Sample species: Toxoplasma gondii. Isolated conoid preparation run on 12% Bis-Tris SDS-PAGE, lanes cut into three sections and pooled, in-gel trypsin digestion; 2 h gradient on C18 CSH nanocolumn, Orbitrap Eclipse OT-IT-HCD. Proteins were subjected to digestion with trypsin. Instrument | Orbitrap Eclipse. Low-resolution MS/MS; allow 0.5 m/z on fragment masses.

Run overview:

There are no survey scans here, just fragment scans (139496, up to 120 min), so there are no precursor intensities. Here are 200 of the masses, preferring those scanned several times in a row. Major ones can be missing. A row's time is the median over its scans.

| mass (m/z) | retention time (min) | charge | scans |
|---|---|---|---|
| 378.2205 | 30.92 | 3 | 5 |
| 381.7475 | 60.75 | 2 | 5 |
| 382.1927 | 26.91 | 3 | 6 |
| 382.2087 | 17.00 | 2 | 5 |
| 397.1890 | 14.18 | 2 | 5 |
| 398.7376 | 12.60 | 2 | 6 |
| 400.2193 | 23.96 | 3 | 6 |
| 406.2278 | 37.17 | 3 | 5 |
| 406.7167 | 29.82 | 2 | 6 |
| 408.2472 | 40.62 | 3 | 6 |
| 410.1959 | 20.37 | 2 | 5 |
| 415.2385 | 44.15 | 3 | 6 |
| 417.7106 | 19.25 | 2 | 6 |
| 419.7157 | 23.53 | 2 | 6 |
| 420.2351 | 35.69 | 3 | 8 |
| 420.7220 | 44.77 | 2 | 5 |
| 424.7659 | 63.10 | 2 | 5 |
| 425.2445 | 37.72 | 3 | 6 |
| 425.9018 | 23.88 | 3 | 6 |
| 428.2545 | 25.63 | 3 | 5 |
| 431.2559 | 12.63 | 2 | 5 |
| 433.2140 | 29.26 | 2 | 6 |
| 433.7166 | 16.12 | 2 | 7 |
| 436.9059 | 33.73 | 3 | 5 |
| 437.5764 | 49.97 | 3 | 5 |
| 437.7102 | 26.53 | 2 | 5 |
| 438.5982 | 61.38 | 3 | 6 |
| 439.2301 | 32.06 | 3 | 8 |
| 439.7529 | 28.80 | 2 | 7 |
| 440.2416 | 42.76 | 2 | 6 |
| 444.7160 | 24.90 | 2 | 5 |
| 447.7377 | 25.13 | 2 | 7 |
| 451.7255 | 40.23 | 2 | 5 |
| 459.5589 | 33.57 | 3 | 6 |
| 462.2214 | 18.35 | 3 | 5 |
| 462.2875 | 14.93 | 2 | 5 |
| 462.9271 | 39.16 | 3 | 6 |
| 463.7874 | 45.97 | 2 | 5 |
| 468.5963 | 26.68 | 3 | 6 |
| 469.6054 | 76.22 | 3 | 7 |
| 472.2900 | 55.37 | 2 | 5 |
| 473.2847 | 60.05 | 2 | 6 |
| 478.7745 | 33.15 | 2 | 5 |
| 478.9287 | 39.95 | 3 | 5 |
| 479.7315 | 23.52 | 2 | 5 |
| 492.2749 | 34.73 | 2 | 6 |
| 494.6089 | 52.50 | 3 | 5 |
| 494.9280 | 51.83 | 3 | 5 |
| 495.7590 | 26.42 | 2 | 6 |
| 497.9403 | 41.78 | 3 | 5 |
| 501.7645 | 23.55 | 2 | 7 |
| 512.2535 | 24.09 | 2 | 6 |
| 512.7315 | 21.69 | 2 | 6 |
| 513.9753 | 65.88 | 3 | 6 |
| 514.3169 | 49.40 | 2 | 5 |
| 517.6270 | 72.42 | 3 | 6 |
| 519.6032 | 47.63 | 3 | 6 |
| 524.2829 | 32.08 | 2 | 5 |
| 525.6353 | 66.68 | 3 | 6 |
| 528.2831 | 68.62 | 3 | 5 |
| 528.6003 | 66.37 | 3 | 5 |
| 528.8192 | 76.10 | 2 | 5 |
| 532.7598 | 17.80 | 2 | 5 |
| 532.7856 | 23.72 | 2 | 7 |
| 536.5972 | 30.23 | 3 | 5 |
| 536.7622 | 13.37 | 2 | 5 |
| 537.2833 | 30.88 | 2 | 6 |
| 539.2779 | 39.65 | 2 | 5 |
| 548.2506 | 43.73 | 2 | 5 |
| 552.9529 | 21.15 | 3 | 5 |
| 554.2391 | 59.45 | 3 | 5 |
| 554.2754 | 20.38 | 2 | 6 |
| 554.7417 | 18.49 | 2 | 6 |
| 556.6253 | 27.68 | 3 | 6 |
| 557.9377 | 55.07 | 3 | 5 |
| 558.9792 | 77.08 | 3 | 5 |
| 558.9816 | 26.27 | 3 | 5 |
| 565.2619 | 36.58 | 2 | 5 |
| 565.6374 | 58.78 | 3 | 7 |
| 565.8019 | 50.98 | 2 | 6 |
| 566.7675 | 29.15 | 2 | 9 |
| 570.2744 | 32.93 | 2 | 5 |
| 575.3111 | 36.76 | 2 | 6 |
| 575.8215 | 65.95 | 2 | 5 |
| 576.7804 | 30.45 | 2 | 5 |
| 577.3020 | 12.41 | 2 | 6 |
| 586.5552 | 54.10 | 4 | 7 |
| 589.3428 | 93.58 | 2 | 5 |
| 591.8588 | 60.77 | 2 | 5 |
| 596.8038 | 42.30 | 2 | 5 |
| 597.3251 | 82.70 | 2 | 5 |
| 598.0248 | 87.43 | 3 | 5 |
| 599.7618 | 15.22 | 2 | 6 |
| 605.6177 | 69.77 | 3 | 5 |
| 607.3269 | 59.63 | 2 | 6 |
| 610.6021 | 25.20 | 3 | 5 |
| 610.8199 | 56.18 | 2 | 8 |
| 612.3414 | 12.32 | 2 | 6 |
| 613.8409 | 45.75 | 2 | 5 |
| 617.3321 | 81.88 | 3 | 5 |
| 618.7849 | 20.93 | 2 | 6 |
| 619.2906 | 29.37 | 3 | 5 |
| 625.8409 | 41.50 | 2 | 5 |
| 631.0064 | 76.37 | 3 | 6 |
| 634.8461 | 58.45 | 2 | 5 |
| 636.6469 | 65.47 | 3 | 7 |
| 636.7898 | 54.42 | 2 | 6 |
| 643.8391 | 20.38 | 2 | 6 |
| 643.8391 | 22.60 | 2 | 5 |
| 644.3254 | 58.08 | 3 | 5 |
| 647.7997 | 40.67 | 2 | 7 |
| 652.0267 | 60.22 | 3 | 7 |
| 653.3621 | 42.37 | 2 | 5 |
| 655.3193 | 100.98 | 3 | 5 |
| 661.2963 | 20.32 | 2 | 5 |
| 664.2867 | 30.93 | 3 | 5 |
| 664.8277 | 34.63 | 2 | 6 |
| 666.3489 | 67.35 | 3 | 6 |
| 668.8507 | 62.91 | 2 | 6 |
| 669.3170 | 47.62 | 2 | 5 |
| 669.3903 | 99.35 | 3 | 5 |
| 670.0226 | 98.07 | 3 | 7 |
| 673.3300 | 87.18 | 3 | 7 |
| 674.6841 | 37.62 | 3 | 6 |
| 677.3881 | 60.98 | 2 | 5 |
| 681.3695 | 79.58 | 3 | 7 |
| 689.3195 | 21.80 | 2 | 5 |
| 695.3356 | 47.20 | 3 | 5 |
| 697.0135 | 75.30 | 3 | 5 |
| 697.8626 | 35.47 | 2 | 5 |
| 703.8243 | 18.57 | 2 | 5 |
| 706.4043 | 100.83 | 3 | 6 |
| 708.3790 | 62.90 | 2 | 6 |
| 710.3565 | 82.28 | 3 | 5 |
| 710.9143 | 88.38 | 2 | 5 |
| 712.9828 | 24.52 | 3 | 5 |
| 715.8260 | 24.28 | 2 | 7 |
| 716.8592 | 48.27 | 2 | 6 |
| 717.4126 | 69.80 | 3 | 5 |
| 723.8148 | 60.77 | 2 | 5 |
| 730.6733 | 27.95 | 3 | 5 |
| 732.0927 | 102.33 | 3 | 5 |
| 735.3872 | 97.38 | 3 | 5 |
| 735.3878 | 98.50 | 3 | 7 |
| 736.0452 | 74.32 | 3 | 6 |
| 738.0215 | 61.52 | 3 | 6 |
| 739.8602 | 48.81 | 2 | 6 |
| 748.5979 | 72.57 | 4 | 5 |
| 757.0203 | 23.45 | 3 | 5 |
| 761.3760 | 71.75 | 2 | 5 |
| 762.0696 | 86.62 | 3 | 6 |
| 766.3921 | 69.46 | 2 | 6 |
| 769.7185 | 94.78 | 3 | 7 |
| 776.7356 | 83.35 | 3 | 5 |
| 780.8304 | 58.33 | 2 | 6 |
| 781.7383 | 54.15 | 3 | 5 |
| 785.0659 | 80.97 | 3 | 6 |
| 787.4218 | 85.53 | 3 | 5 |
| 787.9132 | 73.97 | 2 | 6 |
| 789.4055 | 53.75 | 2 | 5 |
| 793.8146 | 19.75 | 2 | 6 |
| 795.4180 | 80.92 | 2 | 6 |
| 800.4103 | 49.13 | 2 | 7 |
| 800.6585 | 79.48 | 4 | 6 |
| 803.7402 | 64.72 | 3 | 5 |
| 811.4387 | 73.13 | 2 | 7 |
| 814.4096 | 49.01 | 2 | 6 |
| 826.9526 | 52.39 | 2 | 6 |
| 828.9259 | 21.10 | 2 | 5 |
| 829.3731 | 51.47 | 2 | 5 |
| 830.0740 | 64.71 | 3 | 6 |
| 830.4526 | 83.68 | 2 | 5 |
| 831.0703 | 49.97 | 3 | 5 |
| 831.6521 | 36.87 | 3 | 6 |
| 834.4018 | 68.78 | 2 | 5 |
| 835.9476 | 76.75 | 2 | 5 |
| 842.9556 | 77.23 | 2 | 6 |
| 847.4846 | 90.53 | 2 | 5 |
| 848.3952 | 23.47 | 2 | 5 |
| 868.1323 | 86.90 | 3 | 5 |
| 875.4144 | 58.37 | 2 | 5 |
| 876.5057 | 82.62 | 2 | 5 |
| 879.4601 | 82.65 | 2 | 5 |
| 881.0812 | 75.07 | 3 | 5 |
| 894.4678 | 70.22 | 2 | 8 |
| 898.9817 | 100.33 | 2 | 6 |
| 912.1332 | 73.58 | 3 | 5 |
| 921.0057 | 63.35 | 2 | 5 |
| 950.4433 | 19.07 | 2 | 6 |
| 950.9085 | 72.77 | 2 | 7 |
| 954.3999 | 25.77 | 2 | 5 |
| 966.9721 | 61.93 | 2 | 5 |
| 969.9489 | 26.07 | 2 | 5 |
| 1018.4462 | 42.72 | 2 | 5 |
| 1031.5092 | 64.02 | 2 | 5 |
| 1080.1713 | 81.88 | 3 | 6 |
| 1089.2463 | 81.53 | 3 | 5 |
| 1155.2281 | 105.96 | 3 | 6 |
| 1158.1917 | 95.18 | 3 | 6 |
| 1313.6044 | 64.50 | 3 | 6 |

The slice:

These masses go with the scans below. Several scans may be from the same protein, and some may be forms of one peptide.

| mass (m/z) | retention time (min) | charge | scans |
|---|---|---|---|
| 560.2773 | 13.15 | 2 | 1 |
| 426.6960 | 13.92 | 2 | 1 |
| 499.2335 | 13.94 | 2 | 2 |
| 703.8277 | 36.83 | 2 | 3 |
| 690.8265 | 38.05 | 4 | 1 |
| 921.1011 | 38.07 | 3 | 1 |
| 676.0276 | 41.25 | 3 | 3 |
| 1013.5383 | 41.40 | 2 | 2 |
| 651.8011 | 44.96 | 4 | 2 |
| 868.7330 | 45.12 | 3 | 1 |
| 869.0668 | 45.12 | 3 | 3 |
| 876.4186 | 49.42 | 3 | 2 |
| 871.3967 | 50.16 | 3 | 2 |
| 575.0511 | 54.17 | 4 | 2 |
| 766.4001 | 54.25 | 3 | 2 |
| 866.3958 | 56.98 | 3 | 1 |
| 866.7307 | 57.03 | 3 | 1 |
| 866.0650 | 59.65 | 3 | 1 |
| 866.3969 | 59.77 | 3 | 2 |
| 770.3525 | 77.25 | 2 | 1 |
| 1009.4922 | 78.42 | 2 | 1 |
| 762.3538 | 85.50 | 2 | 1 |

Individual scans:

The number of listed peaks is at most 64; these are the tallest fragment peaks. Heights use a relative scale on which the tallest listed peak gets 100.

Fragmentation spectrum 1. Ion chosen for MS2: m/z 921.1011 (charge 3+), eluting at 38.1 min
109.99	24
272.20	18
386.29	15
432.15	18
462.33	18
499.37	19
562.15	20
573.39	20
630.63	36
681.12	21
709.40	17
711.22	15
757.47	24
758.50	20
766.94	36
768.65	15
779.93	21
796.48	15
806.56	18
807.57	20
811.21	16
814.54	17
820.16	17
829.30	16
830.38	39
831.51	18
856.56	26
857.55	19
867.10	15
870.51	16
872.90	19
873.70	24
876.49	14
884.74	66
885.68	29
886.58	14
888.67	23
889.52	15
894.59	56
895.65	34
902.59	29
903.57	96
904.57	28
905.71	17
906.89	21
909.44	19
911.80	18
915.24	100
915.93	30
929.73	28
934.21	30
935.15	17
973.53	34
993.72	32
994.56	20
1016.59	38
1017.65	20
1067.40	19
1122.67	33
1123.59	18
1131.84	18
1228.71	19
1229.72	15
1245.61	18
Likeliest peptide: RSGSSPSEDLPDATTHEVHEEINPR as its M+1 isotope
Reliability: 0.99
Close rivals: none
Source protein: Holocytochrome c-type synthase (TGME49_293390, A0A125YRJ4)
Interpreted peaks: 272.20 (y2) | 386.29 (y3) | 499.37 (y4) | 757.47 (y6) | 894.59 (y7) | 993.72 (y8) | 1122.67 (y9) | 630.63 (y10²⁺) | 681.12 (y11²⁺) | 766.94 (y13²⁺) | 872.90 (y15²⁺) | 929.73 (y16²⁺) | 903.57 (b9) | 1016.59 (b10) | 1228.71 (b12) | 820.16 (b16²⁺) | 884.74 (b17²⁺) | 934.21 (b18²⁺) | 1067.40 (b20²⁺) | 1131.84 (b21²⁺) | 811.21 (b16-H2O²⁺) | 915.24 (precursor-H2O³⁺) | 895.65 (y7 isotope) | 904.57 (b9 isotope) | 994.56 (y8 isotope) | 1017.65 (b10 isotope) | 1123.59 (y9 isotope) | 1229.72 (b12 isotope)

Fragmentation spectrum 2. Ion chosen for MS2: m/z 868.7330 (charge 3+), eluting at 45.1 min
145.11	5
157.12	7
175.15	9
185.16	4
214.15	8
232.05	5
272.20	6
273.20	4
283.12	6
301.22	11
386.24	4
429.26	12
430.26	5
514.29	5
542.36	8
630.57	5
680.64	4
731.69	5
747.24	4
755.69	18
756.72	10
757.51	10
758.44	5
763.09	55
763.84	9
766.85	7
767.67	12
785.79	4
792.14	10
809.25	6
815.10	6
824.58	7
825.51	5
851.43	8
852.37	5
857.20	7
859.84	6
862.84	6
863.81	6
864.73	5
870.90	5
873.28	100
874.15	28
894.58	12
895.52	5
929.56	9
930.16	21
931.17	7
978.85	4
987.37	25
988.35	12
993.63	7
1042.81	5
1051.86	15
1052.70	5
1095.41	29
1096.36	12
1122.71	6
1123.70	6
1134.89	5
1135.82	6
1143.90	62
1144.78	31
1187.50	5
Likeliest peptide: SGSSPSEDLPDATTHEVHEEINPR
Reliability: 0.99
Close rivals: none
Source protein: Holocytochrome c-type synthase (TGME49_293390, A0A125YRJ4)
Interpreted peaks: 175.15 (y1) | 272.20 (y2) | 386.24 (y3) | 757.51 (y6) | 894.58 (y7) | 993.63 (y8) | 1122.71 (y9) | 630.57 (y10²⁺) | 731.69 (y12²⁺) | 824.58 (y14²⁺) | 873.28 (y15²⁺) | 987.37 (y17²⁺) | 1051.86 (y18²⁺) | 1095.41 (y19²⁺) | 1143.90 (y20²⁺) | 763.09 (y20³⁺) | 792.14 (y21³⁺) | 145.11 (b2) | 232.05 (b3) | 747.24 (b8) | 214.15 (b3-H2O) | 301.22 (b4-H2O) | 929.56 (y16²⁺ or a10) | 758.44 (y6 isotope) | 895.52 (y7 isotope)

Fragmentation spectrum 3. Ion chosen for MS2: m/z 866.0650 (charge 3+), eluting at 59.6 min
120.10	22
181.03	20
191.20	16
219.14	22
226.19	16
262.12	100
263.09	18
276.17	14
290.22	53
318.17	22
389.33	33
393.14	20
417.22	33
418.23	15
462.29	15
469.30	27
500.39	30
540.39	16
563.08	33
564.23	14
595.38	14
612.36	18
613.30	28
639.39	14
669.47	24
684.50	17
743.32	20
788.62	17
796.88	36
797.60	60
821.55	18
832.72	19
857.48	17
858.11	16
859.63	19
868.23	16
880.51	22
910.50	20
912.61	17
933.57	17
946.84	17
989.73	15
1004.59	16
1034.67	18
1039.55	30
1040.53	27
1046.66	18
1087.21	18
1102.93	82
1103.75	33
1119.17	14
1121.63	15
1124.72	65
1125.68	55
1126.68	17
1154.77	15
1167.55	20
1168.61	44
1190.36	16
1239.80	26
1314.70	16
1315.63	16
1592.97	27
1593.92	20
Likeliest peptide: NM[+15.9949]MPEISNAPQQDPDDLALSTHR
Reliability: 0.95
Close rivals: NMM[+15.9949]PEISNAPQQDPDDLALSTHR, probability 0.05
Too few site-determining ions to place the modification firmly.
Source protein: Holocytochrome c-type synthase (TGME49_293390, A0A125YRJ4)
Interpreted peaks under the best match: 500.39 (y4) | 613.30 (y5) | 797.60 (y7) | 912.61 (y8) | 1124.72 (y10) | 563.08 (y10²⁺) | 1239.80 (y11) | 1592.97 (y14) | 796.88 (y14²⁺) | 832.72 (y15²⁺) | 989.73 (y18²⁺) | 1102.93 (y20²⁺) | 262.12 (b2) | 393.14 (b3) | 933.57 (b8) | 1004.59 (b9) | 595.38 (y5-H2O) | 462.29 (a4) | 684.50 (y6 or y12²⁺) | 1125.68 (y10 isotope) | 1593.92 (y14 isotope)

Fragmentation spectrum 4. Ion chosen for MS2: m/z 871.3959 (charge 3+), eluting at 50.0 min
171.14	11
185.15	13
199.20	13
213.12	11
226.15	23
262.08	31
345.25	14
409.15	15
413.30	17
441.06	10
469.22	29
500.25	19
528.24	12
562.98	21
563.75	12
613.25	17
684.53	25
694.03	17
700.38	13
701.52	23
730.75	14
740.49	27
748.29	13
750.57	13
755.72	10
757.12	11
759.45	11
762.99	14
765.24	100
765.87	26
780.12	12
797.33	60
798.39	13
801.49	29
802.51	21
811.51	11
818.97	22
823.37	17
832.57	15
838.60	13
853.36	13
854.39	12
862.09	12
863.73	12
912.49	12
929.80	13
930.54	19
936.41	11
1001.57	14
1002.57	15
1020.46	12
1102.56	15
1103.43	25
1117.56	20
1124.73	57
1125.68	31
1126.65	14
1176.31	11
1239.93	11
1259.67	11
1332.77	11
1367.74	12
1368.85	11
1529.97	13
Compared with scan 3, this peptide measures about 15.99 Da heavier. Shared peaks include scan 3's b2, y4, y5, y8, y10, y10²⁺, y15²⁺ and y20²⁺. Moved by the same mass: that scan's b3 to 409.15, b9 to 1020.46.
Likeliest peptide: NM[+15.9949]M[+15.9949]PEISNAPQQDPDDLALSTHR
Reliability: 0.99
Close rivals: none
Source protein: Holocytochrome c-type synthase (TGME49_293390, A0A125YRJ4)
Interpreted peaks: 413.30 (y3) | 500.25 (y4) | 613.25 (y5) | 912.49 (y8) | 1124.73 (y10) | 562.98 (y10²⁺) | 1367.74 (y12) | 832.57 (y15²⁺) | 1102.56 (y20²⁺) | 1176.31 (y21²⁺) | 262.08 (b2) | 409.15 (b3) | 1020.46 (b9) | 1117.56 (b10) | 684.53 (y6 or y12²⁺) | 748.29 (b6 or y13²⁺) | 797.33 (y7 or y14²⁺) | 1125.68 (y10 isotope) | 1368.85 (y12 isotope)

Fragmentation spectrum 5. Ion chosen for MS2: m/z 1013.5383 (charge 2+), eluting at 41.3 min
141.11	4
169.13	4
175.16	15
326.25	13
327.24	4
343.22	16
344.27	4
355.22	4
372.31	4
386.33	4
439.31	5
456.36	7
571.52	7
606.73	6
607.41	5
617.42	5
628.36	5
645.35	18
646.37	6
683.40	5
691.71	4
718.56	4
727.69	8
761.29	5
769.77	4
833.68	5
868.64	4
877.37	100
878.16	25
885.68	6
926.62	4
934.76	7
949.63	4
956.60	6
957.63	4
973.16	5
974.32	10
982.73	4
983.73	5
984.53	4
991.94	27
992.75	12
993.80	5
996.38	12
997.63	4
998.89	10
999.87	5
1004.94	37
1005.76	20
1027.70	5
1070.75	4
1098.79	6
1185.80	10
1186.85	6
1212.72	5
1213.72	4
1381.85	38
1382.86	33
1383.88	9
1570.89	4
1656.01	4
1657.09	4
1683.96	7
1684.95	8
Likeliest peptide: GTDSQRPVSAAAASTAVLPAR
Reliability: 0.99
Close rivals: none
Source protein: Holocytochrome c-type synthase (TGME49_293390, A0A125YRJ4)
Interpreted peaks: 175.16 (y1) | 456.36 (y4) | 885.68 (y9) | 956.60 (y10) | 1027.70 (y11) | 1098.79 (y12) | 1185.80 (y13) | 1381.85 (y15) | 877.37 (y18²⁺) | 934.76 (y19²⁺) | 645.35 (b6) | 1212.72 (b13) | 1570.89 (b17) | 1683.96 (b18) | 326.25 (y3-NH3) | 439.31 (y4-NH3) | 141.11 (b2-H2O) | 628.36 (b6-NH3) | 617.42 (a6) | 1656.01 (a18) | 343.22 (b4-H2O or y3) | 727.69 (y7 or b16-H2O²⁺) | 1004.94 (precursor-H2O²⁺) | 646.37 (b6 isotope) | 957.63 (y10 isotope) | 1186.85 (y13 isotope) | 1213.72 (b13 isotope) | 1382.86 (y15 isotope) | 1684.95 (b18 isotope)

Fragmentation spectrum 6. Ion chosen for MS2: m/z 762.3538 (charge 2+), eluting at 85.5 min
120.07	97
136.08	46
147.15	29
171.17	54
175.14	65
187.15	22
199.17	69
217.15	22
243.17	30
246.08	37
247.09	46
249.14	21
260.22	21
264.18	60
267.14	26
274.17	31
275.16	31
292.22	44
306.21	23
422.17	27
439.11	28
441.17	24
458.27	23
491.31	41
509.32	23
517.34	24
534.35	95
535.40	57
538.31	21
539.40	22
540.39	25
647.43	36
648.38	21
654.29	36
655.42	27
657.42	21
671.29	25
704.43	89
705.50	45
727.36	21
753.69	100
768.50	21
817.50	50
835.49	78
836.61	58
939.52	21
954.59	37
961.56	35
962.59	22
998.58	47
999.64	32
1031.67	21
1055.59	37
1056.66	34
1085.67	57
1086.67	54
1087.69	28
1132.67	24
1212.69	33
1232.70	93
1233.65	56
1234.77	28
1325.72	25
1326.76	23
Likeliest peptide: QYFSYMGLPFDR
Reliability: 0.99
Close rivals: none
Source protein: Holocytochrome c-type synthase (TGME49_293390, A0A125YRJ4)
Interpreted peaks: 175.14 (y1) | 534.35 (y4) | 647.43 (y5) | 704.43 (y6) | 835.49 (y7) | 998.58 (y8) | 1085.67 (y9) | 1232.70 (y10) | 292.22 (b2) | 517.34 (y4-NH3) | 274.17 (b2-H2O) | 275.16 (b2-NH3) | 422.17 (b3-NH3) | 509.32 (b4-NH3) | 671.29 (b5-H2O) | 264.18 (a2) | 753.69 (precursor-H2O²⁺) | 120.07 (immonium F) | 136.08 (immonium Y) | 705.50 (y6 isotope) | 999.64 (y8 isotope) | 1233.65 (y10 isotope)

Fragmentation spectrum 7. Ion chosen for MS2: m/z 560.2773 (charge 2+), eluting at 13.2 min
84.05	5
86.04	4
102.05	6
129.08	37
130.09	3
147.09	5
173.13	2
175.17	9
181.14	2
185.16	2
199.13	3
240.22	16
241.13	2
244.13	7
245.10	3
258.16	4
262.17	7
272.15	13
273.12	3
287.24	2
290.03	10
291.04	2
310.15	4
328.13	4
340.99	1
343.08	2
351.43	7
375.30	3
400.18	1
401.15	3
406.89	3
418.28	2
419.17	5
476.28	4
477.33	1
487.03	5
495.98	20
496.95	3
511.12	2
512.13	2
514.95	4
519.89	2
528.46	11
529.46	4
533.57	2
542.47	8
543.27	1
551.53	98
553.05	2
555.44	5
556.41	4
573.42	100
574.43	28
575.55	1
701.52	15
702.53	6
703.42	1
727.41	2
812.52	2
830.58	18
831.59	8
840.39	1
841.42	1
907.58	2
Likeliest peptide: EC[+57.0215]EKPTLSR
Reliability: 0.99
Close rivals: none
Source protein: Holocytochrome c-type synthase (TGME49_293390, A0A125YRJ4)
Interpreted peaks: 175.17 (y1) | 375.30 (y3) | 476.28 (y4) | 573.42 (y5) | 701.52 (y6) | 351.43 (y6²⁺) | 830.58 (y7) | 495.98 (y8²⁺) | 290.03 (b2) | 419.17 (b3) | 244.13 (y2-H2O) | 555.44 (y5-H2O) | 272.15 (b2-H2O) | 401.15 (b3-H2O) | 102.05 (a1) | 551.53 (precursor-H2O²⁺) | 86.04 (immonium L/I) | 477.33 (y4 isotope) | 574.43 (y5 isotope) | 702.53 (y6 isotope) | 831.59 (y7 isotope)

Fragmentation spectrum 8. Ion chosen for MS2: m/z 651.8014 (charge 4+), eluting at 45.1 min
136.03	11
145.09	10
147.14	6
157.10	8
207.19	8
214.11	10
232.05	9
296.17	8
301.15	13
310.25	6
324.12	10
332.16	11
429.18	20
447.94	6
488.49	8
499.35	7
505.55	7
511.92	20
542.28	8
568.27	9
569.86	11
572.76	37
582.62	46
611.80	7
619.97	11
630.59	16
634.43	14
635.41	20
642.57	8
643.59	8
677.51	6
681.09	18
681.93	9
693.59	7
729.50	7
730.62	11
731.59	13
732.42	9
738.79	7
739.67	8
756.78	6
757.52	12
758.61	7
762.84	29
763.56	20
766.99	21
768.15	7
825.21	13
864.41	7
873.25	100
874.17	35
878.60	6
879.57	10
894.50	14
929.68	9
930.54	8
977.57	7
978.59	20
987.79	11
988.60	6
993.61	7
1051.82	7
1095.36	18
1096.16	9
Same neutral mass as scan 2, at another charge and at about the same time. The peaks in common include scan 2's y7, y8, y10²⁺, y12²⁺, y15²⁺, y18²⁺, y19²⁺ and y20³⁺.
Likeliest peptide: SGSSPSEDLPDATTHEVHEEINPR
Reliability: 0.99
Close rivals: none
Source protein: Holocytochrome c-type synthase (TGME49_293390, A0A125YRJ4)
Interpreted peaks: 499.35 (y4) | 757.52 (y6) | 894.50 (y7) | 447.94 (y7²⁺) | 993.61 (y8) | 630.59 (y10²⁺) | 681.09 (y11²⁺) | 731.59 (y12²⁺) | 766.99 (y13²⁺) | 511.92 (y13³⁺) | 873.25 (y15²⁺) | 582.62 (y15³⁺) | 929.68 (y16²⁺) | 1051.82 (y18²⁺) | 1095.36 (y19²⁺) | 730.62 (y19³⁺) | 762.84 (y20³⁺) | 145.09 (b2) | 232.05 (b3) | 157.10 (y1-H2O) | 214.11 (b3-H2O) | 301.15 (b4-H2O) | 758.61 (y6 isotope)

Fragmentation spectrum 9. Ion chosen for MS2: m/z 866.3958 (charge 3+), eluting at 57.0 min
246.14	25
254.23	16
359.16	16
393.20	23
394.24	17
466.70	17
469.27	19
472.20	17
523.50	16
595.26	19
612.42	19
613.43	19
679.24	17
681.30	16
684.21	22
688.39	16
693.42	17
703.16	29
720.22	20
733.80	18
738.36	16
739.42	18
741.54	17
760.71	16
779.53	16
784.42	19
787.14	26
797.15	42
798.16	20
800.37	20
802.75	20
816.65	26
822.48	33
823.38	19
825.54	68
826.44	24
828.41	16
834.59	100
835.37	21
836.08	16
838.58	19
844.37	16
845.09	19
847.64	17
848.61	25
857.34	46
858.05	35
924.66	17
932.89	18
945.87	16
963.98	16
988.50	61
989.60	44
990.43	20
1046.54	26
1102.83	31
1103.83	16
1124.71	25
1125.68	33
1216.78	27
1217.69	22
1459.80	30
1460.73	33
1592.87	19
Likeliest peptide: NMM[+15.9949]PEISNAPQQDPDDLALSTHR as its M+1 isotope
Reliability: 0.20
Close rivals: NM[+15.9949]MPEISNAPQQDPDDLALSTHR as its M+1 isotope, probability 0.10; N[+0.9840]MM[+15.9949]PEISNAPQQDPDDLALSTHR, probability 0.05
Source protein: Holocytochrome c-type synthase (TGME49_293390, A0A125YRJ4), if the peptide is right
Interpreted peaks under the best match: 613.43 (y5) | 1124.71 (y10) | 1592.87 (y14) | 797.15 (y14²⁺) | 932.89 (y17²⁺) | 703.16 (y19³⁺) | 1102.83 (y20²⁺) | 828.41 (y22³⁺) | 246.14 (b2) | 393.20 (b3) | 679.24 (b12²⁺) | 779.53 (y7-H2O) | 739.42 (y13-H2O²⁺) | 472.20 (b4-H2O) | 684.21 (y6 or y12²⁺)

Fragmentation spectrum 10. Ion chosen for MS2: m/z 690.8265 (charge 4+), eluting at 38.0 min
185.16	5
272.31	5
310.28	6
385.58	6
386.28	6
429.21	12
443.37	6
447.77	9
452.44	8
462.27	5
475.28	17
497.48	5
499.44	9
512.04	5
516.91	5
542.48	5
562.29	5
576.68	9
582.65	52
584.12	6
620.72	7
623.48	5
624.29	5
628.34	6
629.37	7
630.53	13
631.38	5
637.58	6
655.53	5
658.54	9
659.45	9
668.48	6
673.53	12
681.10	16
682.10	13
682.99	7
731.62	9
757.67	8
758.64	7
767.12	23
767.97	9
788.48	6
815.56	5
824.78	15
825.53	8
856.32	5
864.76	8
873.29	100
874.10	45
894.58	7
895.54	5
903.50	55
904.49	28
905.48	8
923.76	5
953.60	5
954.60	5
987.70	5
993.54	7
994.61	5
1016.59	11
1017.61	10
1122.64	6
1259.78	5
Against scan 2, the neutral mass is about 156.10 Da heavier. Recurring here: scan 2's y2, y3, y7, y9, y10²⁺, y12²⁺, y14²⁺ and y15²⁺. Moved by the same mass: scan 2's b8 to 903.50 (b9 here).
Likeliest peptide: RSGSSPSEDLPDATTHEVHEEINPR
Reliability: 0.99
Close rivals: none
Source protein: Holocytochrome c-type synthase (TGME49_293390, A0A125YRJ4)
Interpreted peaks: 272.31 (y2) | 386.28 (y3) | 499.44 (y4) | 628.34 (y5) | 894.58 (y7) | 447.77 (y7²⁺) | 497.48 (y8²⁺) | 1122.64 (y9) | 1259.78 (y10) | 630.53 (y10²⁺) | 681.10 (y11²⁺) | 731.62 (y12²⁺) | 767.12 (y13²⁺) | 824.78 (y14²⁺) | 873.29 (y15²⁺) | 582.65 (y15³⁺) | 658.54 (y17³⁺) | 475.28 (b5) | 788.48 (b8) | 903.50 (b9) | 452.44 (b9²⁺) | 1016.59 (b10) | 576.68 (y15-H2O³⁺ or y15-NH3³⁺) | 904.49 (b9 isotope)

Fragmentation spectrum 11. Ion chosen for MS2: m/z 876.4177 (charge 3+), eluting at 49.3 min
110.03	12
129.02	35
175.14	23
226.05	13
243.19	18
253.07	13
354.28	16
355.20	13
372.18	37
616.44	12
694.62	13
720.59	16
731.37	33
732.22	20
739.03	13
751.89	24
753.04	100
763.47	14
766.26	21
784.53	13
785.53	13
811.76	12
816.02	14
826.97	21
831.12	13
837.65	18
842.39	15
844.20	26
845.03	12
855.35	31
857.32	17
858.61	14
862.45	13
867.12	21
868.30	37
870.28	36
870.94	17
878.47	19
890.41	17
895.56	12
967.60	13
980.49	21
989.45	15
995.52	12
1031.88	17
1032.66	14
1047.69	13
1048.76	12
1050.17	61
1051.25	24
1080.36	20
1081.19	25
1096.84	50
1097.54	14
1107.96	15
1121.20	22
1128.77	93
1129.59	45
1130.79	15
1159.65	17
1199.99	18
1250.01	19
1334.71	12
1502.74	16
Likeliest peptide: NKEPPPADAM[+15.9949]ETTVYVHDVVNER
Reliability: 0.99
Close rivals: none
Source protein: Holocytochrome c-type synthase (TGME49_293390, A0A125YRJ4)
Interpreted peaks: 175.14 (y1) | 616.44 (y5) | 731.37 (y6) | 868.30 (y7) | 967.60 (y8) | 890.41 (y15²⁺) | 1031.88 (y18²⁺) | 1080.36 (y19²⁺) | 720.59 (y19³⁺) | 1128.77 (y20²⁺) | 753.04 (y20³⁺) | 243.19 (b2) | 372.18 (b3) | 831.12 (b15²⁺) | 354.28 (b3-H2O) | 870.28 (precursor-H2O³⁺) | 110.03 (immonium H) | 732.22 (y6 isotope)

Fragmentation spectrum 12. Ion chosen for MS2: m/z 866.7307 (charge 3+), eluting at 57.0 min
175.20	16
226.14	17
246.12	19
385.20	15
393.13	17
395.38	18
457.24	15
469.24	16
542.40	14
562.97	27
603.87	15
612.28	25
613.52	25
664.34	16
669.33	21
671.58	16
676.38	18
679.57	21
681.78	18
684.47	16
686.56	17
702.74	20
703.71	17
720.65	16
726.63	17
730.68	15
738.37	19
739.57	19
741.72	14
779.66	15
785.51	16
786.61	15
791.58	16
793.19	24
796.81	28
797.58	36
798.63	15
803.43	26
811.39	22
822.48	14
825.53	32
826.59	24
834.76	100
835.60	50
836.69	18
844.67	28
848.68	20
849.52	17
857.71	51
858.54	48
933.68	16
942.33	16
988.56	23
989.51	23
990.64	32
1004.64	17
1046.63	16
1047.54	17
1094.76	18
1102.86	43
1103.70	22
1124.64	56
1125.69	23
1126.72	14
Likeliest peptide: NMM[+15.9949]PEISNAPQQDPDDLALSTHR as its M+2 isotope
Reliability: 0.95
Close rivals: none
Source protein: Holocytochrome c-type synthase (TGME49_293390, A0A125YRJ4)
Interpreted peaks: 175.20 (y1) | 613.52 (y5) | 797.58 (y7) | 1124.64 (y10) | 562.97 (y10²⁺) | 1102.86 (y20²⁺) | 246.12 (b2) | 393.13 (b3) | 1004.64 (b9) | 679.57 (b12²⁺) | 785.51 (b14²⁺) | 395.38 (y3-H2O) | 684.47 (y6 or y12²⁺) | 798.63 (y7 isotope) | 1125.69 (y10 isotope)

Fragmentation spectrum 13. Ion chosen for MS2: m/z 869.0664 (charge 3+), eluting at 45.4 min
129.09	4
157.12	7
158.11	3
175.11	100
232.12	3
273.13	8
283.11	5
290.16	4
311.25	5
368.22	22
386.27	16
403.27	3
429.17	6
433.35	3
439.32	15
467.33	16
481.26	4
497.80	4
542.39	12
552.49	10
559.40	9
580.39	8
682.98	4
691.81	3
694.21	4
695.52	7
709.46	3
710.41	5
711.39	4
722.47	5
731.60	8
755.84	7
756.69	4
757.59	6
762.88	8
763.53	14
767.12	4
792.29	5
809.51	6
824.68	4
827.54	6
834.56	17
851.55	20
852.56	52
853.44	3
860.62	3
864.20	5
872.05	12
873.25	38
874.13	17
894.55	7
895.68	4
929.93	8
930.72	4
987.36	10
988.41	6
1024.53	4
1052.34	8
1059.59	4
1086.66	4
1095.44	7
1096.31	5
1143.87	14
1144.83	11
Likeliest peptide: SGSSPSEDLPDATTHEVHEEINPR as its M+1 isotope
Reliability: 0.99
Close rivals: none
Source protein: Holocytochrome c-type synthase (TGME49_293390, A0A125YRJ4)
Interpreted peaks: 175.11 (y1) | 386.27 (y3) | 757.59 (y6) | 894.55 (y7) | 731.60 (y12²⁺) | 767.12 (y13²⁺) | 824.68 (y14²⁺) | 873.25 (y15²⁺) | 929.93 (y16²⁺) | 987.36 (y17²⁺) | 1143.87 (y20²⁺) | 762.88 (y20³⁺) | 232.12 (b3) | 860.62 (b9) | 368.22 (y3-H2O) | 895.68 (y7 isotope)

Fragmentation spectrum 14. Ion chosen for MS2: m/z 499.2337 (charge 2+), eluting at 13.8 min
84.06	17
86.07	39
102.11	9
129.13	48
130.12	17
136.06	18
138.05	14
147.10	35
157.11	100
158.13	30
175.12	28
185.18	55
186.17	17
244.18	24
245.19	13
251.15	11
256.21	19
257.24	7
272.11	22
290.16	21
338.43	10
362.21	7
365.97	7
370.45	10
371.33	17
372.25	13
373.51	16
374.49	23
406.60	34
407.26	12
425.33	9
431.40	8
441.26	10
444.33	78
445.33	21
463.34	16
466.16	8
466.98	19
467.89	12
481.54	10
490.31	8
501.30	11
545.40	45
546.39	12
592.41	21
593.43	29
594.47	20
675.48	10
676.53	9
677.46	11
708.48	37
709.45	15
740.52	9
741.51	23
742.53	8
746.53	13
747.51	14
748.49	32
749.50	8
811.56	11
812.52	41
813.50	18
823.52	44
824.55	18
Likeliest peptide: SSDYTPTAR
Reliability: 0.99
Close rivals: none
Source protein: Holocytochrome c-type synthase (TGME49_293390, A0A125YRJ4)
Interpreted peaks: 444.33 (y4) | 545.40 (y5) | 708.48 (y6) | 823.52 (y7) | 290.16 (b3) | 272.11 (b3-H2O) | 147.10 (a2) | 157.11 (b2-H2O or y1-H2O) | 175.12 (b2 or y1) | 490.31 (precursor-H2O²⁺) | 136.06 (immonium Y) | 445.33 (y4 isotope) | 546.39 (y5 isotope) | 709.45 (y6 isotope) | 824.55 (y7 isotope)

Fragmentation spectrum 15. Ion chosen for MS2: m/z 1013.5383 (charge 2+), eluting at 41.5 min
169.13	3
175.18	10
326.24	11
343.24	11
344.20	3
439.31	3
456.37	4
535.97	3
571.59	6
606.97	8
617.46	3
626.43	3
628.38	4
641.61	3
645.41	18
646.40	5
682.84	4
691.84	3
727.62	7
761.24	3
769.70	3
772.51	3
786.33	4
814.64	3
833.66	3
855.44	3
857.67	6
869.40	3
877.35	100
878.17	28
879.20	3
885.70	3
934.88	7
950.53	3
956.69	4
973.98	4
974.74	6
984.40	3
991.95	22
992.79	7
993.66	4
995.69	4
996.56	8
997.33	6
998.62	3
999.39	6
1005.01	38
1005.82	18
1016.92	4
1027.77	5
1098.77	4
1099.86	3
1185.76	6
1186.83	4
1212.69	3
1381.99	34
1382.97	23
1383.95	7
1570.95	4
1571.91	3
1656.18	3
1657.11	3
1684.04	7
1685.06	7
The same precursor as scan 5 and at about the same time. The peaks in common include scan 5's y4, y9, y10, y11, y12, y13, y15 and y18²⁺.
Likeliest peptide: GTDSQRPVSAAAASTAVLPAR
Reliability: 0.99
Close rivals: none
Source protein: Holocytochrome c-type synthase (TGME49_293390, A0A125YRJ4)
Interpreted peaks: 175.18 (y1) | 456.37 (y4) | 626.43 (y6) | 727.62 (y7) | 814.64 (y8) | 885.70 (y9) | 956.69 (y10) | 1027.77 (y11) | 1098.77 (y12) | 1185.76 (y13) | 1381.99 (y15) | 769.70 (y16²⁺) | 877.35 (y18²⁺) | 645.41 (b6) | 999.39 (b10) | 1212.69 (b13) | 606.97 (b13²⁺) | 1570.95 (b17) | 1684.04 (b18) | 326.24 (y3-NH3) | 439.31 (y4-NH3) | 628.38 (b6-NH3) | 617.46 (a6) | 343.24 (y3 or b4-H2O) | 1005.01 (precursor-H2O²⁺) | 646.40 (b6 isotope) | 1099.86 (y12 isotope) | 1186.83 (y13 isotope) | 1382.97 (y15 isotope) | 1571.91 (b17 isotope) | 1685.06 (b18 isotope)

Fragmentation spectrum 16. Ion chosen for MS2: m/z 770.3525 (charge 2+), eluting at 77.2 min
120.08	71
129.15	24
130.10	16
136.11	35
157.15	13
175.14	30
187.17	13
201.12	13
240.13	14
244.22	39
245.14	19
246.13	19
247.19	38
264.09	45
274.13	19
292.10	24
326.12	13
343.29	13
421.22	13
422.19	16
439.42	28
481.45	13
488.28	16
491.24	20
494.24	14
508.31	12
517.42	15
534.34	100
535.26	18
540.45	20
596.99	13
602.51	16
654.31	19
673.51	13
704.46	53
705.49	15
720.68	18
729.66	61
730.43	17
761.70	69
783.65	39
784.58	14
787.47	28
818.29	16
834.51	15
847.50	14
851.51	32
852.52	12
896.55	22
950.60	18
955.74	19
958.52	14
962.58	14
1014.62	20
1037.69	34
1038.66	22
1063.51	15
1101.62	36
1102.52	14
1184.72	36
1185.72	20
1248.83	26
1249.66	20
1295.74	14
Compared with scan 6, the neutral mass is about 16.00 Da heavier. Recurring here: that scan's b2, y1, y4 and y6. Shifted by that mass: scan 6's y7 to 851.51, y8 to 1014.62, y9 to 1101.62, y10 to 1248.83.
Likeliest peptide: QYFSYM[+15.9949]GLPFDR
Reliability: 0.99
Close rivals: none
Source protein: Holocytochrome c-type synthase (TGME49_293390, A0A125YRJ4)
Interpreted peaks: 175.14 (y1) | 534.34 (y4) | 704.46 (y6) | 851.51 (y7) | 1014.62 (y8) | 1101.62 (y9) | 1248.83 (y10) | 292.10 (b2) | 439.42 (b3) | 157.15 (y1-H2O) | 517.42 (y4-NH3) | 834.51 (y7-NH3) | 274.13 (b2-H2O) | 421.22 (b3-H2O) | 422.19 (b3-NH3) | 508.31 (b4-H2O) | 818.29 (b6-H2O) | 264.09 (a2) | 761.70 (precursor-H2O²⁺) | 120.08 (immonium F) | 136.11 (immonium Y) | 535.26 (y4 isotope) | 705.49 (y6 isotope) | 852.52 (y7 isotope) | 1102.52 (y9 isotope) | 1249.66 (y10 isotope)

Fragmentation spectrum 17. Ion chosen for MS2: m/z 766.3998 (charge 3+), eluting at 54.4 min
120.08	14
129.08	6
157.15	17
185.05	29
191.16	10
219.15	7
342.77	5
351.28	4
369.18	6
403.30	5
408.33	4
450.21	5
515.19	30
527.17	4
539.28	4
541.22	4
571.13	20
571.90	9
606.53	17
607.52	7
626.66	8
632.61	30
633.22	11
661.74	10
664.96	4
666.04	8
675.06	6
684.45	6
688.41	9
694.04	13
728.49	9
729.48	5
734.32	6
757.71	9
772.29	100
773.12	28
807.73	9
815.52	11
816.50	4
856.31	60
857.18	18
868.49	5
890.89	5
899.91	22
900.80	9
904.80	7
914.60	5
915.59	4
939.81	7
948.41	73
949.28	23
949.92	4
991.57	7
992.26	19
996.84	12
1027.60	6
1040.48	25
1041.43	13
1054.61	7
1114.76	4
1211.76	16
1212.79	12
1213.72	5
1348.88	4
Likeliest peptide: FAPSPSPAPPHPSLVSPTHAFR
Reliability: 0.99
Close rivals: none
Source protein: Holocytochrome c-type synthase (TGME49_293390, A0A125YRJ4)
Interpreted peaks: 728.49 (y6) | 815.52 (y7) | 408.33 (y7²⁺) | 914.60 (y8) | 1027.60 (y9) | 1114.76 (y10) | 1211.76 (y11) | 606.53 (y11²⁺) | 1348.88 (y12) | 675.06 (y12²⁺) | 772.29 (y14²⁺) | 515.19 (y14³⁺) | 807.73 (y15²⁺) | 856.31 (y16²⁺) | 571.13 (y16³⁺) | 899.91 (y17²⁺) | 948.41 (y18²⁺) | 632.61 (y18³⁺) | 991.57 (y19²⁺) | 661.74 (y19³⁺) | 1040.48 (y20²⁺) | 694.04 (y20³⁺) | 219.15 (b2) | 403.30 (b4) | 684.45 (b7) | 157.15 (y1-H2O) | 666.04 (y12-H2O²⁺) | 191.16 (a2) | 120.08 (immonium F) | 729.48 (y6 isotope) | 816.50 (y7 isotope) | 1212.79 (y11 isotope)

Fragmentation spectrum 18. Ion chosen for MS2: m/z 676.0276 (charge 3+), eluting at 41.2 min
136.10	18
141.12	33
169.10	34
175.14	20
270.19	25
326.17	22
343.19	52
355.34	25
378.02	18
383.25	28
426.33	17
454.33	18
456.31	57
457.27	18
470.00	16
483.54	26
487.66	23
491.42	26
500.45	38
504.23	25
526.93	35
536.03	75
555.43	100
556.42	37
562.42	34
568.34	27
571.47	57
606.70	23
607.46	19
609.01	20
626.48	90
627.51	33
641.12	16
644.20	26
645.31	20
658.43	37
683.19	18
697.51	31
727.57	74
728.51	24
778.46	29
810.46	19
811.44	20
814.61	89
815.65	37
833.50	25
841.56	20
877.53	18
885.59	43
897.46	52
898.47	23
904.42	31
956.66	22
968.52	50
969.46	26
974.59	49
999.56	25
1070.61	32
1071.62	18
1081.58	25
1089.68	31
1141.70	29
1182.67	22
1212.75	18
Same neutral mass as scan 5, in a different charge state and at about the same time. The peaks in common include scan 5's b13, y1, y4, y9 and y10.
Likeliest peptide: GTDSQRPVSAAAASTAVLPAR
Reliability: 0.99
Close rivals: none
Source protein: Holocytochrome c-type synthase (TGME49_293390, A0A125YRJ4)
Interpreted peaks: 175.14 (y1) | 343.19 (y3) | 456.31 (y4) | 555.43 (y5) | 626.48 (y6) | 727.57 (y7) | 814.61 (y8) | 885.59 (y9) | 956.66 (y10) | 841.56 (b8) | 999.56 (b10) | 500.45 (b10²⁺) | 1070.61 (b11) | 536.03 (b11²⁺) | 1141.70 (b12) | 571.47 (b12²⁺) | 1212.75 (b13) | 326.17 (y3-NH3) | 470.00 (y10-H2O²⁺) | 141.12 (b2-H2O) | 491.42 (b10-H2O²⁺) | 526.93 (b11-H2O²⁺) | 833.50 (y17²⁺ or b18-H2O²⁺) | 457.27 (y4 isotope) | 556.42 (y5 isotope) | 627.51 (y6 isotope) | 728.51 (y7 isotope) | 815.65 (y8 isotope) | 1071.62 (b11 isotope)

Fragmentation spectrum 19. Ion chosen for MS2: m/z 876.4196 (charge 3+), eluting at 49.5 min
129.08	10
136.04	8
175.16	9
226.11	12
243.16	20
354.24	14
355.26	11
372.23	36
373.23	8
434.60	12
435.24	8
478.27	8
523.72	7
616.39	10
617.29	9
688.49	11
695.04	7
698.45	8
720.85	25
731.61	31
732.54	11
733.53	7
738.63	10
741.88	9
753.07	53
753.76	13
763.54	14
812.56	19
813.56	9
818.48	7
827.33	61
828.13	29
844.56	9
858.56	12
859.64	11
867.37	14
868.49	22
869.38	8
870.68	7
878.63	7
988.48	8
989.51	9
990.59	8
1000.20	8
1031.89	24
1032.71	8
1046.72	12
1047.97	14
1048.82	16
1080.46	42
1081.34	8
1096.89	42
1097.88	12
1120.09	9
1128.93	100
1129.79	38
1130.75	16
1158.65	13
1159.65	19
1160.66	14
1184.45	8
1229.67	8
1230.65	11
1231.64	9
The same precursor as scan 11 and at about the same time. The peaks in common include that scan's y1, y5, y6, y7, y18²⁺, y19²⁺, y20²⁺ and y20³⁺.
Likeliest peptide: NKEPPPADAM[+15.9949]ETTVYVHDVVNER
Reliability: 0.90
Close rivals: none
Source protein: Holocytochrome c-type synthase (TGME49_293390, A0A125YRJ4)
Interpreted peaks: 175.16 (y1) | 616.39 (y5) | 731.61 (y6) | 868.49 (y7) | 1229.67 (y10) | 478.27 (y12³⁺) | 1031.89 (y18²⁺) | 1080.46 (y19²⁺) | 1128.93 (y20²⁺) | 753.07 (y20³⁺) | 243.16 (b2) | 372.23 (b3) | 818.48 (b22³⁺) | 354.24 (b3-H2O) | 870.68 (precursor-H2O³⁺) | 136.04 (immonium Y) | 373.23 (b3 isotope) | 732.54 (y6 isotope) | 869.38 (y7 isotope)

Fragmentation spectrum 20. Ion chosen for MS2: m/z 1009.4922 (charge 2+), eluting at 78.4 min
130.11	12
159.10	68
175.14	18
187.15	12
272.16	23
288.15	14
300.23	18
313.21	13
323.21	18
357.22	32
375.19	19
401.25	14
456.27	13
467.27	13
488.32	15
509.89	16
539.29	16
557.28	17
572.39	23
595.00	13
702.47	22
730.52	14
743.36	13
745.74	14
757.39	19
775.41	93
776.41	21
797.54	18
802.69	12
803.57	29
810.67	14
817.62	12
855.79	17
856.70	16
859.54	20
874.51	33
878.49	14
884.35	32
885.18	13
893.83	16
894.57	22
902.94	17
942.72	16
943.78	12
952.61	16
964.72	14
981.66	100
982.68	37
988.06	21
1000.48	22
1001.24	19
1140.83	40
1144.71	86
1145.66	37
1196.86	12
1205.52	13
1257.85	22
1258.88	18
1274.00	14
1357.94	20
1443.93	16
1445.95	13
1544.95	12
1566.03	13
Likeliest peptide: TGEDATWIYPSPLQFHR
Reliability: 0.99
Close rivals: none
Source protein: Holocytochrome c-type synthase (TGME49_293390, A0A125YRJ4)
Interpreted peaks: 175.14 (y1) | 797.54 (y6) | 981.66 (y8) | 1144.71 (y9) | 1257.85 (y10) | 1443.93 (y11) | 1544.95 (y12) | 288.15 (b3) | 874.51 (b8) | 456.27 (b5-H2O) | 557.28 (b6-H2O) | 743.36 (b7-H2O) | 375.19 (a4) | 1000.48 (precursor-H2O²⁺) | 982.68 (y8 isotope) | 1145.66 (y9 isotope) | 1258.88 (y10 isotope)

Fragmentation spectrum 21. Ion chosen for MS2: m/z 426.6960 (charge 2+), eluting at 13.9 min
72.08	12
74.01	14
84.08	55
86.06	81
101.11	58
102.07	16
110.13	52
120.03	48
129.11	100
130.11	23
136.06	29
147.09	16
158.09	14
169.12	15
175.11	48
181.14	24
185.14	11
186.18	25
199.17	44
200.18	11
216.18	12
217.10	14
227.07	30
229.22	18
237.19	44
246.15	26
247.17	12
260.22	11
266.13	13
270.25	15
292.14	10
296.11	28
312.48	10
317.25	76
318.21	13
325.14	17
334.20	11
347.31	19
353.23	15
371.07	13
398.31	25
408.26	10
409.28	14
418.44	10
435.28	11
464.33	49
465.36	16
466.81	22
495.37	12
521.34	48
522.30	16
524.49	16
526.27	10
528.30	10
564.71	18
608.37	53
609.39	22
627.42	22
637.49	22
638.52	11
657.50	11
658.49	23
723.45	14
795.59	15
Likeliest peptide: EDSGFAAR
Reliability: 0.99
Close rivals: none
Source protein: Holocytochrome c-type synthase (TGME49_293390, A0A125YRJ4)
Interpreted peaks: 175.11 (y1) | 246.15 (y2) | 317.25 (y3) | 464.33 (y4) | 521.34 (y5) | 608.37 (y6) | 723.45 (y7) | 158.09 (y1-NH3) | 229.22 (y2-NH3) | 227.07 (b2-H2O) | 371.07 (b4-H2O) | 217.10 (a2) | 120.03 (immonium F) | 465.36 (y4 isotope) | 522.30 (y5 isotope) | 609.39 (y6 isotope)

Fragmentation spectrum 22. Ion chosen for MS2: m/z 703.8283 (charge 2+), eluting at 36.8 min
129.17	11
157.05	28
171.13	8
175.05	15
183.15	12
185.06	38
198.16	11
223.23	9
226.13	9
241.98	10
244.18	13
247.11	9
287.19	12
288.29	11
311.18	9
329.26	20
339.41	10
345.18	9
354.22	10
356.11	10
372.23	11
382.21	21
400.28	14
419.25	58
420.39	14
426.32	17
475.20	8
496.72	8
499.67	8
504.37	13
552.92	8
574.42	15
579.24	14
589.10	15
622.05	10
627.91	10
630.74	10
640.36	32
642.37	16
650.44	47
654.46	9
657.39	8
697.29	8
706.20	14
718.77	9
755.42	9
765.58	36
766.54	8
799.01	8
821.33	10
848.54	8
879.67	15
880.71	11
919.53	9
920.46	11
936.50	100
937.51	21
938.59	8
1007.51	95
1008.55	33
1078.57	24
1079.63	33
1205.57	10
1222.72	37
Likeliest peptide: ALGSAAGNDAC[+57.0215]PFR
Reliability: 0.99
Close rivals: none
Source protein: Holocytochrome c-type synthase (TGME49_293390, A0A125YRJ4)
Interpreted peaks: 175.05 (y1) | 419.25 (y3) | 579.24 (y4) | 650.44 (y5) | 765.58 (y6) | 879.67 (y7) | 936.50 (y8) | 1007.51 (y9) | 504.37 (y9²⁺) | 1078.57 (y10) | 1222.72 (y12) | 185.06 (b2) | 241.98 (b3) | 329.26 (b4) | 400.28 (b5) | 642.37 (b8) | 919.53 (y8-NH3) | 1205.57 (y12-NH3) | 311.18 (b4-H2O) | 382.21 (b5-H2O) | 372.23 (a5) | 157.05 (a2 or y1-H2O) | 420.39 (y3 isotope) | 766.54 (y6 isotope) | 937.51 (y8 isotope) | 1008.55 (y9 isotope)

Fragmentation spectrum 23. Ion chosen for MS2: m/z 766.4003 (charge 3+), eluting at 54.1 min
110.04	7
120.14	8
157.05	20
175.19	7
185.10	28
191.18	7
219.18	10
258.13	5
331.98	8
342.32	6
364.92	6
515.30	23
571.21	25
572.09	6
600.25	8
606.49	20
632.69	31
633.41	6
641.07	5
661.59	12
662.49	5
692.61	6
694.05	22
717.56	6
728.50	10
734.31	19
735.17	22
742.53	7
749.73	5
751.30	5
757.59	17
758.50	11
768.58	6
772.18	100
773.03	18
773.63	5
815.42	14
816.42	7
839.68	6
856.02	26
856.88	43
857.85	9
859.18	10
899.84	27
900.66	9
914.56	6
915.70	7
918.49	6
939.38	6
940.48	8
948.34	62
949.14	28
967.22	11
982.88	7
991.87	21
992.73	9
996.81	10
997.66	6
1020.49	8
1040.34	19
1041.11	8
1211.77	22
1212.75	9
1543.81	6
The same precursor as scan 17 and at about the same time. The peaks in common include that scan's y16³⁺, y17²⁺, y18²⁺, y18³⁺, y19²⁺, y19³⁺, y20²⁺ and y20³⁺.
Likeliest peptide: FAPSPSPAPPHPSLVSPTHAFR
Reliability: 0.99
Close rivals: none
Source protein: Holocytochrome c-type synthase (TGME49_293390, A0A125YRJ4)
Interpreted peaks: 175.19 (y1) | 728.50 (y6) | 364.92 (y6²⁺) | 815.42 (y7) | 914.56 (y8) | 1211.77 (y11) | 606.49 (y11²⁺) | 772.18 (y14²⁺) | 515.30 (y14³⁺) | 856.02 (y16²⁺) | 571.21 (y16³⁺) | 899.84 (y17²⁺) | 600.25 (y17³⁺) | 948.34 (y18²⁺) | 632.69 (y18³⁺) | 991.87 (y19²⁺) | 661.59 (y19³⁺) | 1040.34 (y20²⁺) | 694.05 (y20³⁺) | 717.56 (y21³⁺) | 219.18 (b2) | 692.61 (b14²⁺) | 157.05 (y1-H2O) | 191.18 (a2) | 110.04 (immonium H) | 120.14 (immonium F) | 816.42 (y7 isotope) | 1212.75 (y11 isotope)

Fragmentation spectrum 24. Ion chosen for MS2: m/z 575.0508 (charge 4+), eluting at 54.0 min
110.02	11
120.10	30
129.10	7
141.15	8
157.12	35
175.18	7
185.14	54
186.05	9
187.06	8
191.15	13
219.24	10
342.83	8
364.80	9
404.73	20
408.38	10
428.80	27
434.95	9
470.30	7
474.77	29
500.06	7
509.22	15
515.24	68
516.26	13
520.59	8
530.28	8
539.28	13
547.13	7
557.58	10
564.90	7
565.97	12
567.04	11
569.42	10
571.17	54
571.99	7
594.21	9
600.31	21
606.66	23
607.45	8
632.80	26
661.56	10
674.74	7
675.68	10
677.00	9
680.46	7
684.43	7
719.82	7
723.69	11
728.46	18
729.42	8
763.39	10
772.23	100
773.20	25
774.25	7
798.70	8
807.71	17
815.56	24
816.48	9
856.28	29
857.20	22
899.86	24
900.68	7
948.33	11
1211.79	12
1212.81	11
Same neutral mass as scan 17, at another charge and at about the same time. Recurring here: that scan's y14²⁺, y14³⁺, y15²⁺, y16²⁺, y17²⁺, y18²⁺, y18³⁺ and y19³⁺.
Likeliest peptide: FAPSPSPAPPHPSLVSPTHAFR
Reliability: 0.99
Close rivals: none
Source protein: Holocytochrome c-type synthase (TGME49_293390, A0A125YRJ4)
Interpreted peaks: 175.18 (y1) | 530.28 (y4) | 728.46 (y6) | 364.80 (y6²⁺) | 815.56 (y7) | 408.38 (y7²⁺) | 1211.79 (y11) | 606.66 (y11²⁺) | 404.73 (y11³⁺) | 723.69 (y13²⁺) | 772.23 (y14²⁺) | 515.24 (y14³⁺) | 807.71 (y15²⁺) | 856.28 (y16²⁺) | 899.86 (y17²⁺) | 600.31 (y17³⁺) | 948.33 (y18²⁺) | 632.80 (y18³⁺) | 661.56 (y19³⁺) | 219.24 (b2) | 684.43 (b7) | 157.12 (y1-H2O) | 569.42 (b6-H2O) | 191.15 (a2) | 110.02 (immonium H) | 120.10 (immonium F) | 729.42 (y6 isotope) | 816.48 (y7 isotope) | 1212.81 (y11 isotope)

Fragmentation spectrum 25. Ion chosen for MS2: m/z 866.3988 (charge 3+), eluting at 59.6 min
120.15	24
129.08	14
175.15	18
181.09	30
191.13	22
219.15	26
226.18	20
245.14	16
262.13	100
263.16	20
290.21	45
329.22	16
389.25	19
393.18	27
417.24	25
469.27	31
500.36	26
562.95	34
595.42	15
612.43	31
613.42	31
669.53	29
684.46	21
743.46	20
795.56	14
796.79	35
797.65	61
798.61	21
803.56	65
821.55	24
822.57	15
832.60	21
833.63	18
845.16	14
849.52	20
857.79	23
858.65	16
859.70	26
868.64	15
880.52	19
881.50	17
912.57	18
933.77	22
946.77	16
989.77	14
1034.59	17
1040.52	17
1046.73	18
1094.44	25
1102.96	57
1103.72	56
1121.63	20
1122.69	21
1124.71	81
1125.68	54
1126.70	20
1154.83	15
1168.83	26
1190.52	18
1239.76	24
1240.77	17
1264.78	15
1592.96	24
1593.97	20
Likeliest peptide: NM[+15.9949]MPEISNAPQQDPDDLALSTHR as its M+1 isotope
Reliability: 0.90
Close rivals: NMM[+15.9949]PEISNAPQQDPDDLALSTHR as its M+1 isotope, probability 0.05
Too few site-determining ions to place the modification firmly.
Source protein: Holocytochrome c-type synthase (TGME49_293390, A0A125YRJ4)
Interpreted peaks under the best match: 175.15 (y1) | 500.36 (y4) | 797.65 (y7) | 912.57 (y8) | 1124.71 (y10) | 562.95 (y10²⁺) | 1239.76 (y11) | 1592.96 (y14) | 796.79 (y14²⁺) | 832.60 (y15²⁺) | 989.77 (y18²⁺) | 1102.96 (y20²⁺) | 262.13 (b2) | 393.18 (b3) | 595.42 (y5-H2O) | 880.52 (y16-H2O²⁺) | 245.14 (b2-NH3) | 684.46 (y6 or y12²⁺) | 798.61 (y7 isotope) | 1125.68 (y10 isotope) | 1240.77 (y11 isotope) | 1593.97 (y14 isotope)

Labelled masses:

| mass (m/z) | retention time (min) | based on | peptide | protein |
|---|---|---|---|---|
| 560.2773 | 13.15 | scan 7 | EC[+57.0215]EKPTLSR | Holocytochrome c-type synthase (A0A125YRJ4) |
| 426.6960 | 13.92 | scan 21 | EDSGFAAR | Holocytochrome c-type synthase (A0A125YRJ4) |
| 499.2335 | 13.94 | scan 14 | SSDYTPTAR | Holocytochrome c-type synthase (A0A125YRJ4) |
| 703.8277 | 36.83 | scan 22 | ALGSAAGNDAC[+57.0215]PFR | Holocytochrome c-type synthase (A0A125YRJ4) |
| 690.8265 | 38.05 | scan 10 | RSGSSPSEDLPDATTHEVHEEINPR | Holocytochrome c-type synthase (A0A125YRJ4) |
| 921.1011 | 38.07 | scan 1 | RSGSSPSEDLPDATTHEVHEEINPR as its M+1 isotope | Holocytochrome c-type synthase (A0A125YRJ4) |
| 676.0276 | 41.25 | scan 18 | GTDSQRPVSAAAASTAVLPAR | Holocytochrome c-type synthase (A0A125YRJ4) |
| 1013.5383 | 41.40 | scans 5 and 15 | GTDSQRPVSAAAASTAVLPAR | Holocytochrome c-type synthase (A0A125YRJ4) |
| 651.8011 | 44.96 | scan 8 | SGSSPSEDLPDATTHEVHEEINPR | Holocytochrome c-type synthase (A0A125YRJ4) |
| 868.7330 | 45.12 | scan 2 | SGSSPSEDLPDATTHEVHEEINPR | Holocytochrome c-type synthase (A0A125YRJ4) |
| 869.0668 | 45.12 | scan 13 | SGSSPSEDLPDATTHEVHEEINPR as its M+1 isotope | Holocytochrome c-type synthase (A0A125YRJ4) |
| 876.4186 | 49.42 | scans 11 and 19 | NKEPPPADAM[+15.9949]ETTVYVHDVVNER | Holocytochrome c-type synthase (A0A125YRJ4) |
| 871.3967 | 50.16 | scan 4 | NM[+15.9949]M[+15.9949]PEISNAPQQDPDDLALSTHR | Holocytochrome c-type synthase (A0A125YRJ4) |
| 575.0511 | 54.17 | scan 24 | FAPSPSPAPPHPSLVSPTHAFR | Holocytochrome c-type synthase (A0A125YRJ4) |
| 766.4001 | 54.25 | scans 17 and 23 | FAPSPSPAPPHPSLVSPTHAFR | Holocytochrome c-type synthase (A0A125YRJ4) |
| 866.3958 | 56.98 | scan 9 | NMM[+15.9949]PEISNAPQQDPDDLALSTHR as its M+1 isotope (only a guess) | Holocytochrome c-type synthase (A0A125YRJ4), if the peptide is right |
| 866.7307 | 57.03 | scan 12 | NMM[+15.9949]PEISNAPQQDPDDLALSTHR as its M+2 isotope | Holocytochrome c-type synthase (A0A125YRJ4) |
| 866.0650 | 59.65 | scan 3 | NM[+15.9949]MPEISNAPQQDPDDLALSTHR (site uncertain) | Holocytochrome c-type synthase (A0A125YRJ4) |
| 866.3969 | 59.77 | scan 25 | NM[+15.9949]MPEISNAPQQDPDDLALSTHR as its M+1 isotope (site uncertain) | Holocytochrome c-type synthase (A0A125YRJ4) |
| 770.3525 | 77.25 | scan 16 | QYFSYM[+15.9949]GLPFDR | Holocytochrome c-type synthase (A0A125YRJ4) |
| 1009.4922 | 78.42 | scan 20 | TGEDATWIYPSPLQFHR | Holocytochrome c-type synthase (A0A125YRJ4) |
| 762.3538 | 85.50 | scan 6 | QYFSYMGLPFDR | Holocytochrome c-type synthase (A0A125YRJ4) |

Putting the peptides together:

- Scans 1, 2, 3, 4, 5, 6, 7, 8, 10, 11, 12, 13, 14, 15, 16, 17, 18, 19, 20, 21, 22, 23, 24 and 25: 12 peptides of Holocytochrome c-type synthase (TGME49_293390, A0A125YRJ4). These scans cover residues 116-172, 180-187, 192-239, 247-263, 269-291, 306-314, 319-327 and 330-341 of its 399 residues. Scan 9 may belong here too.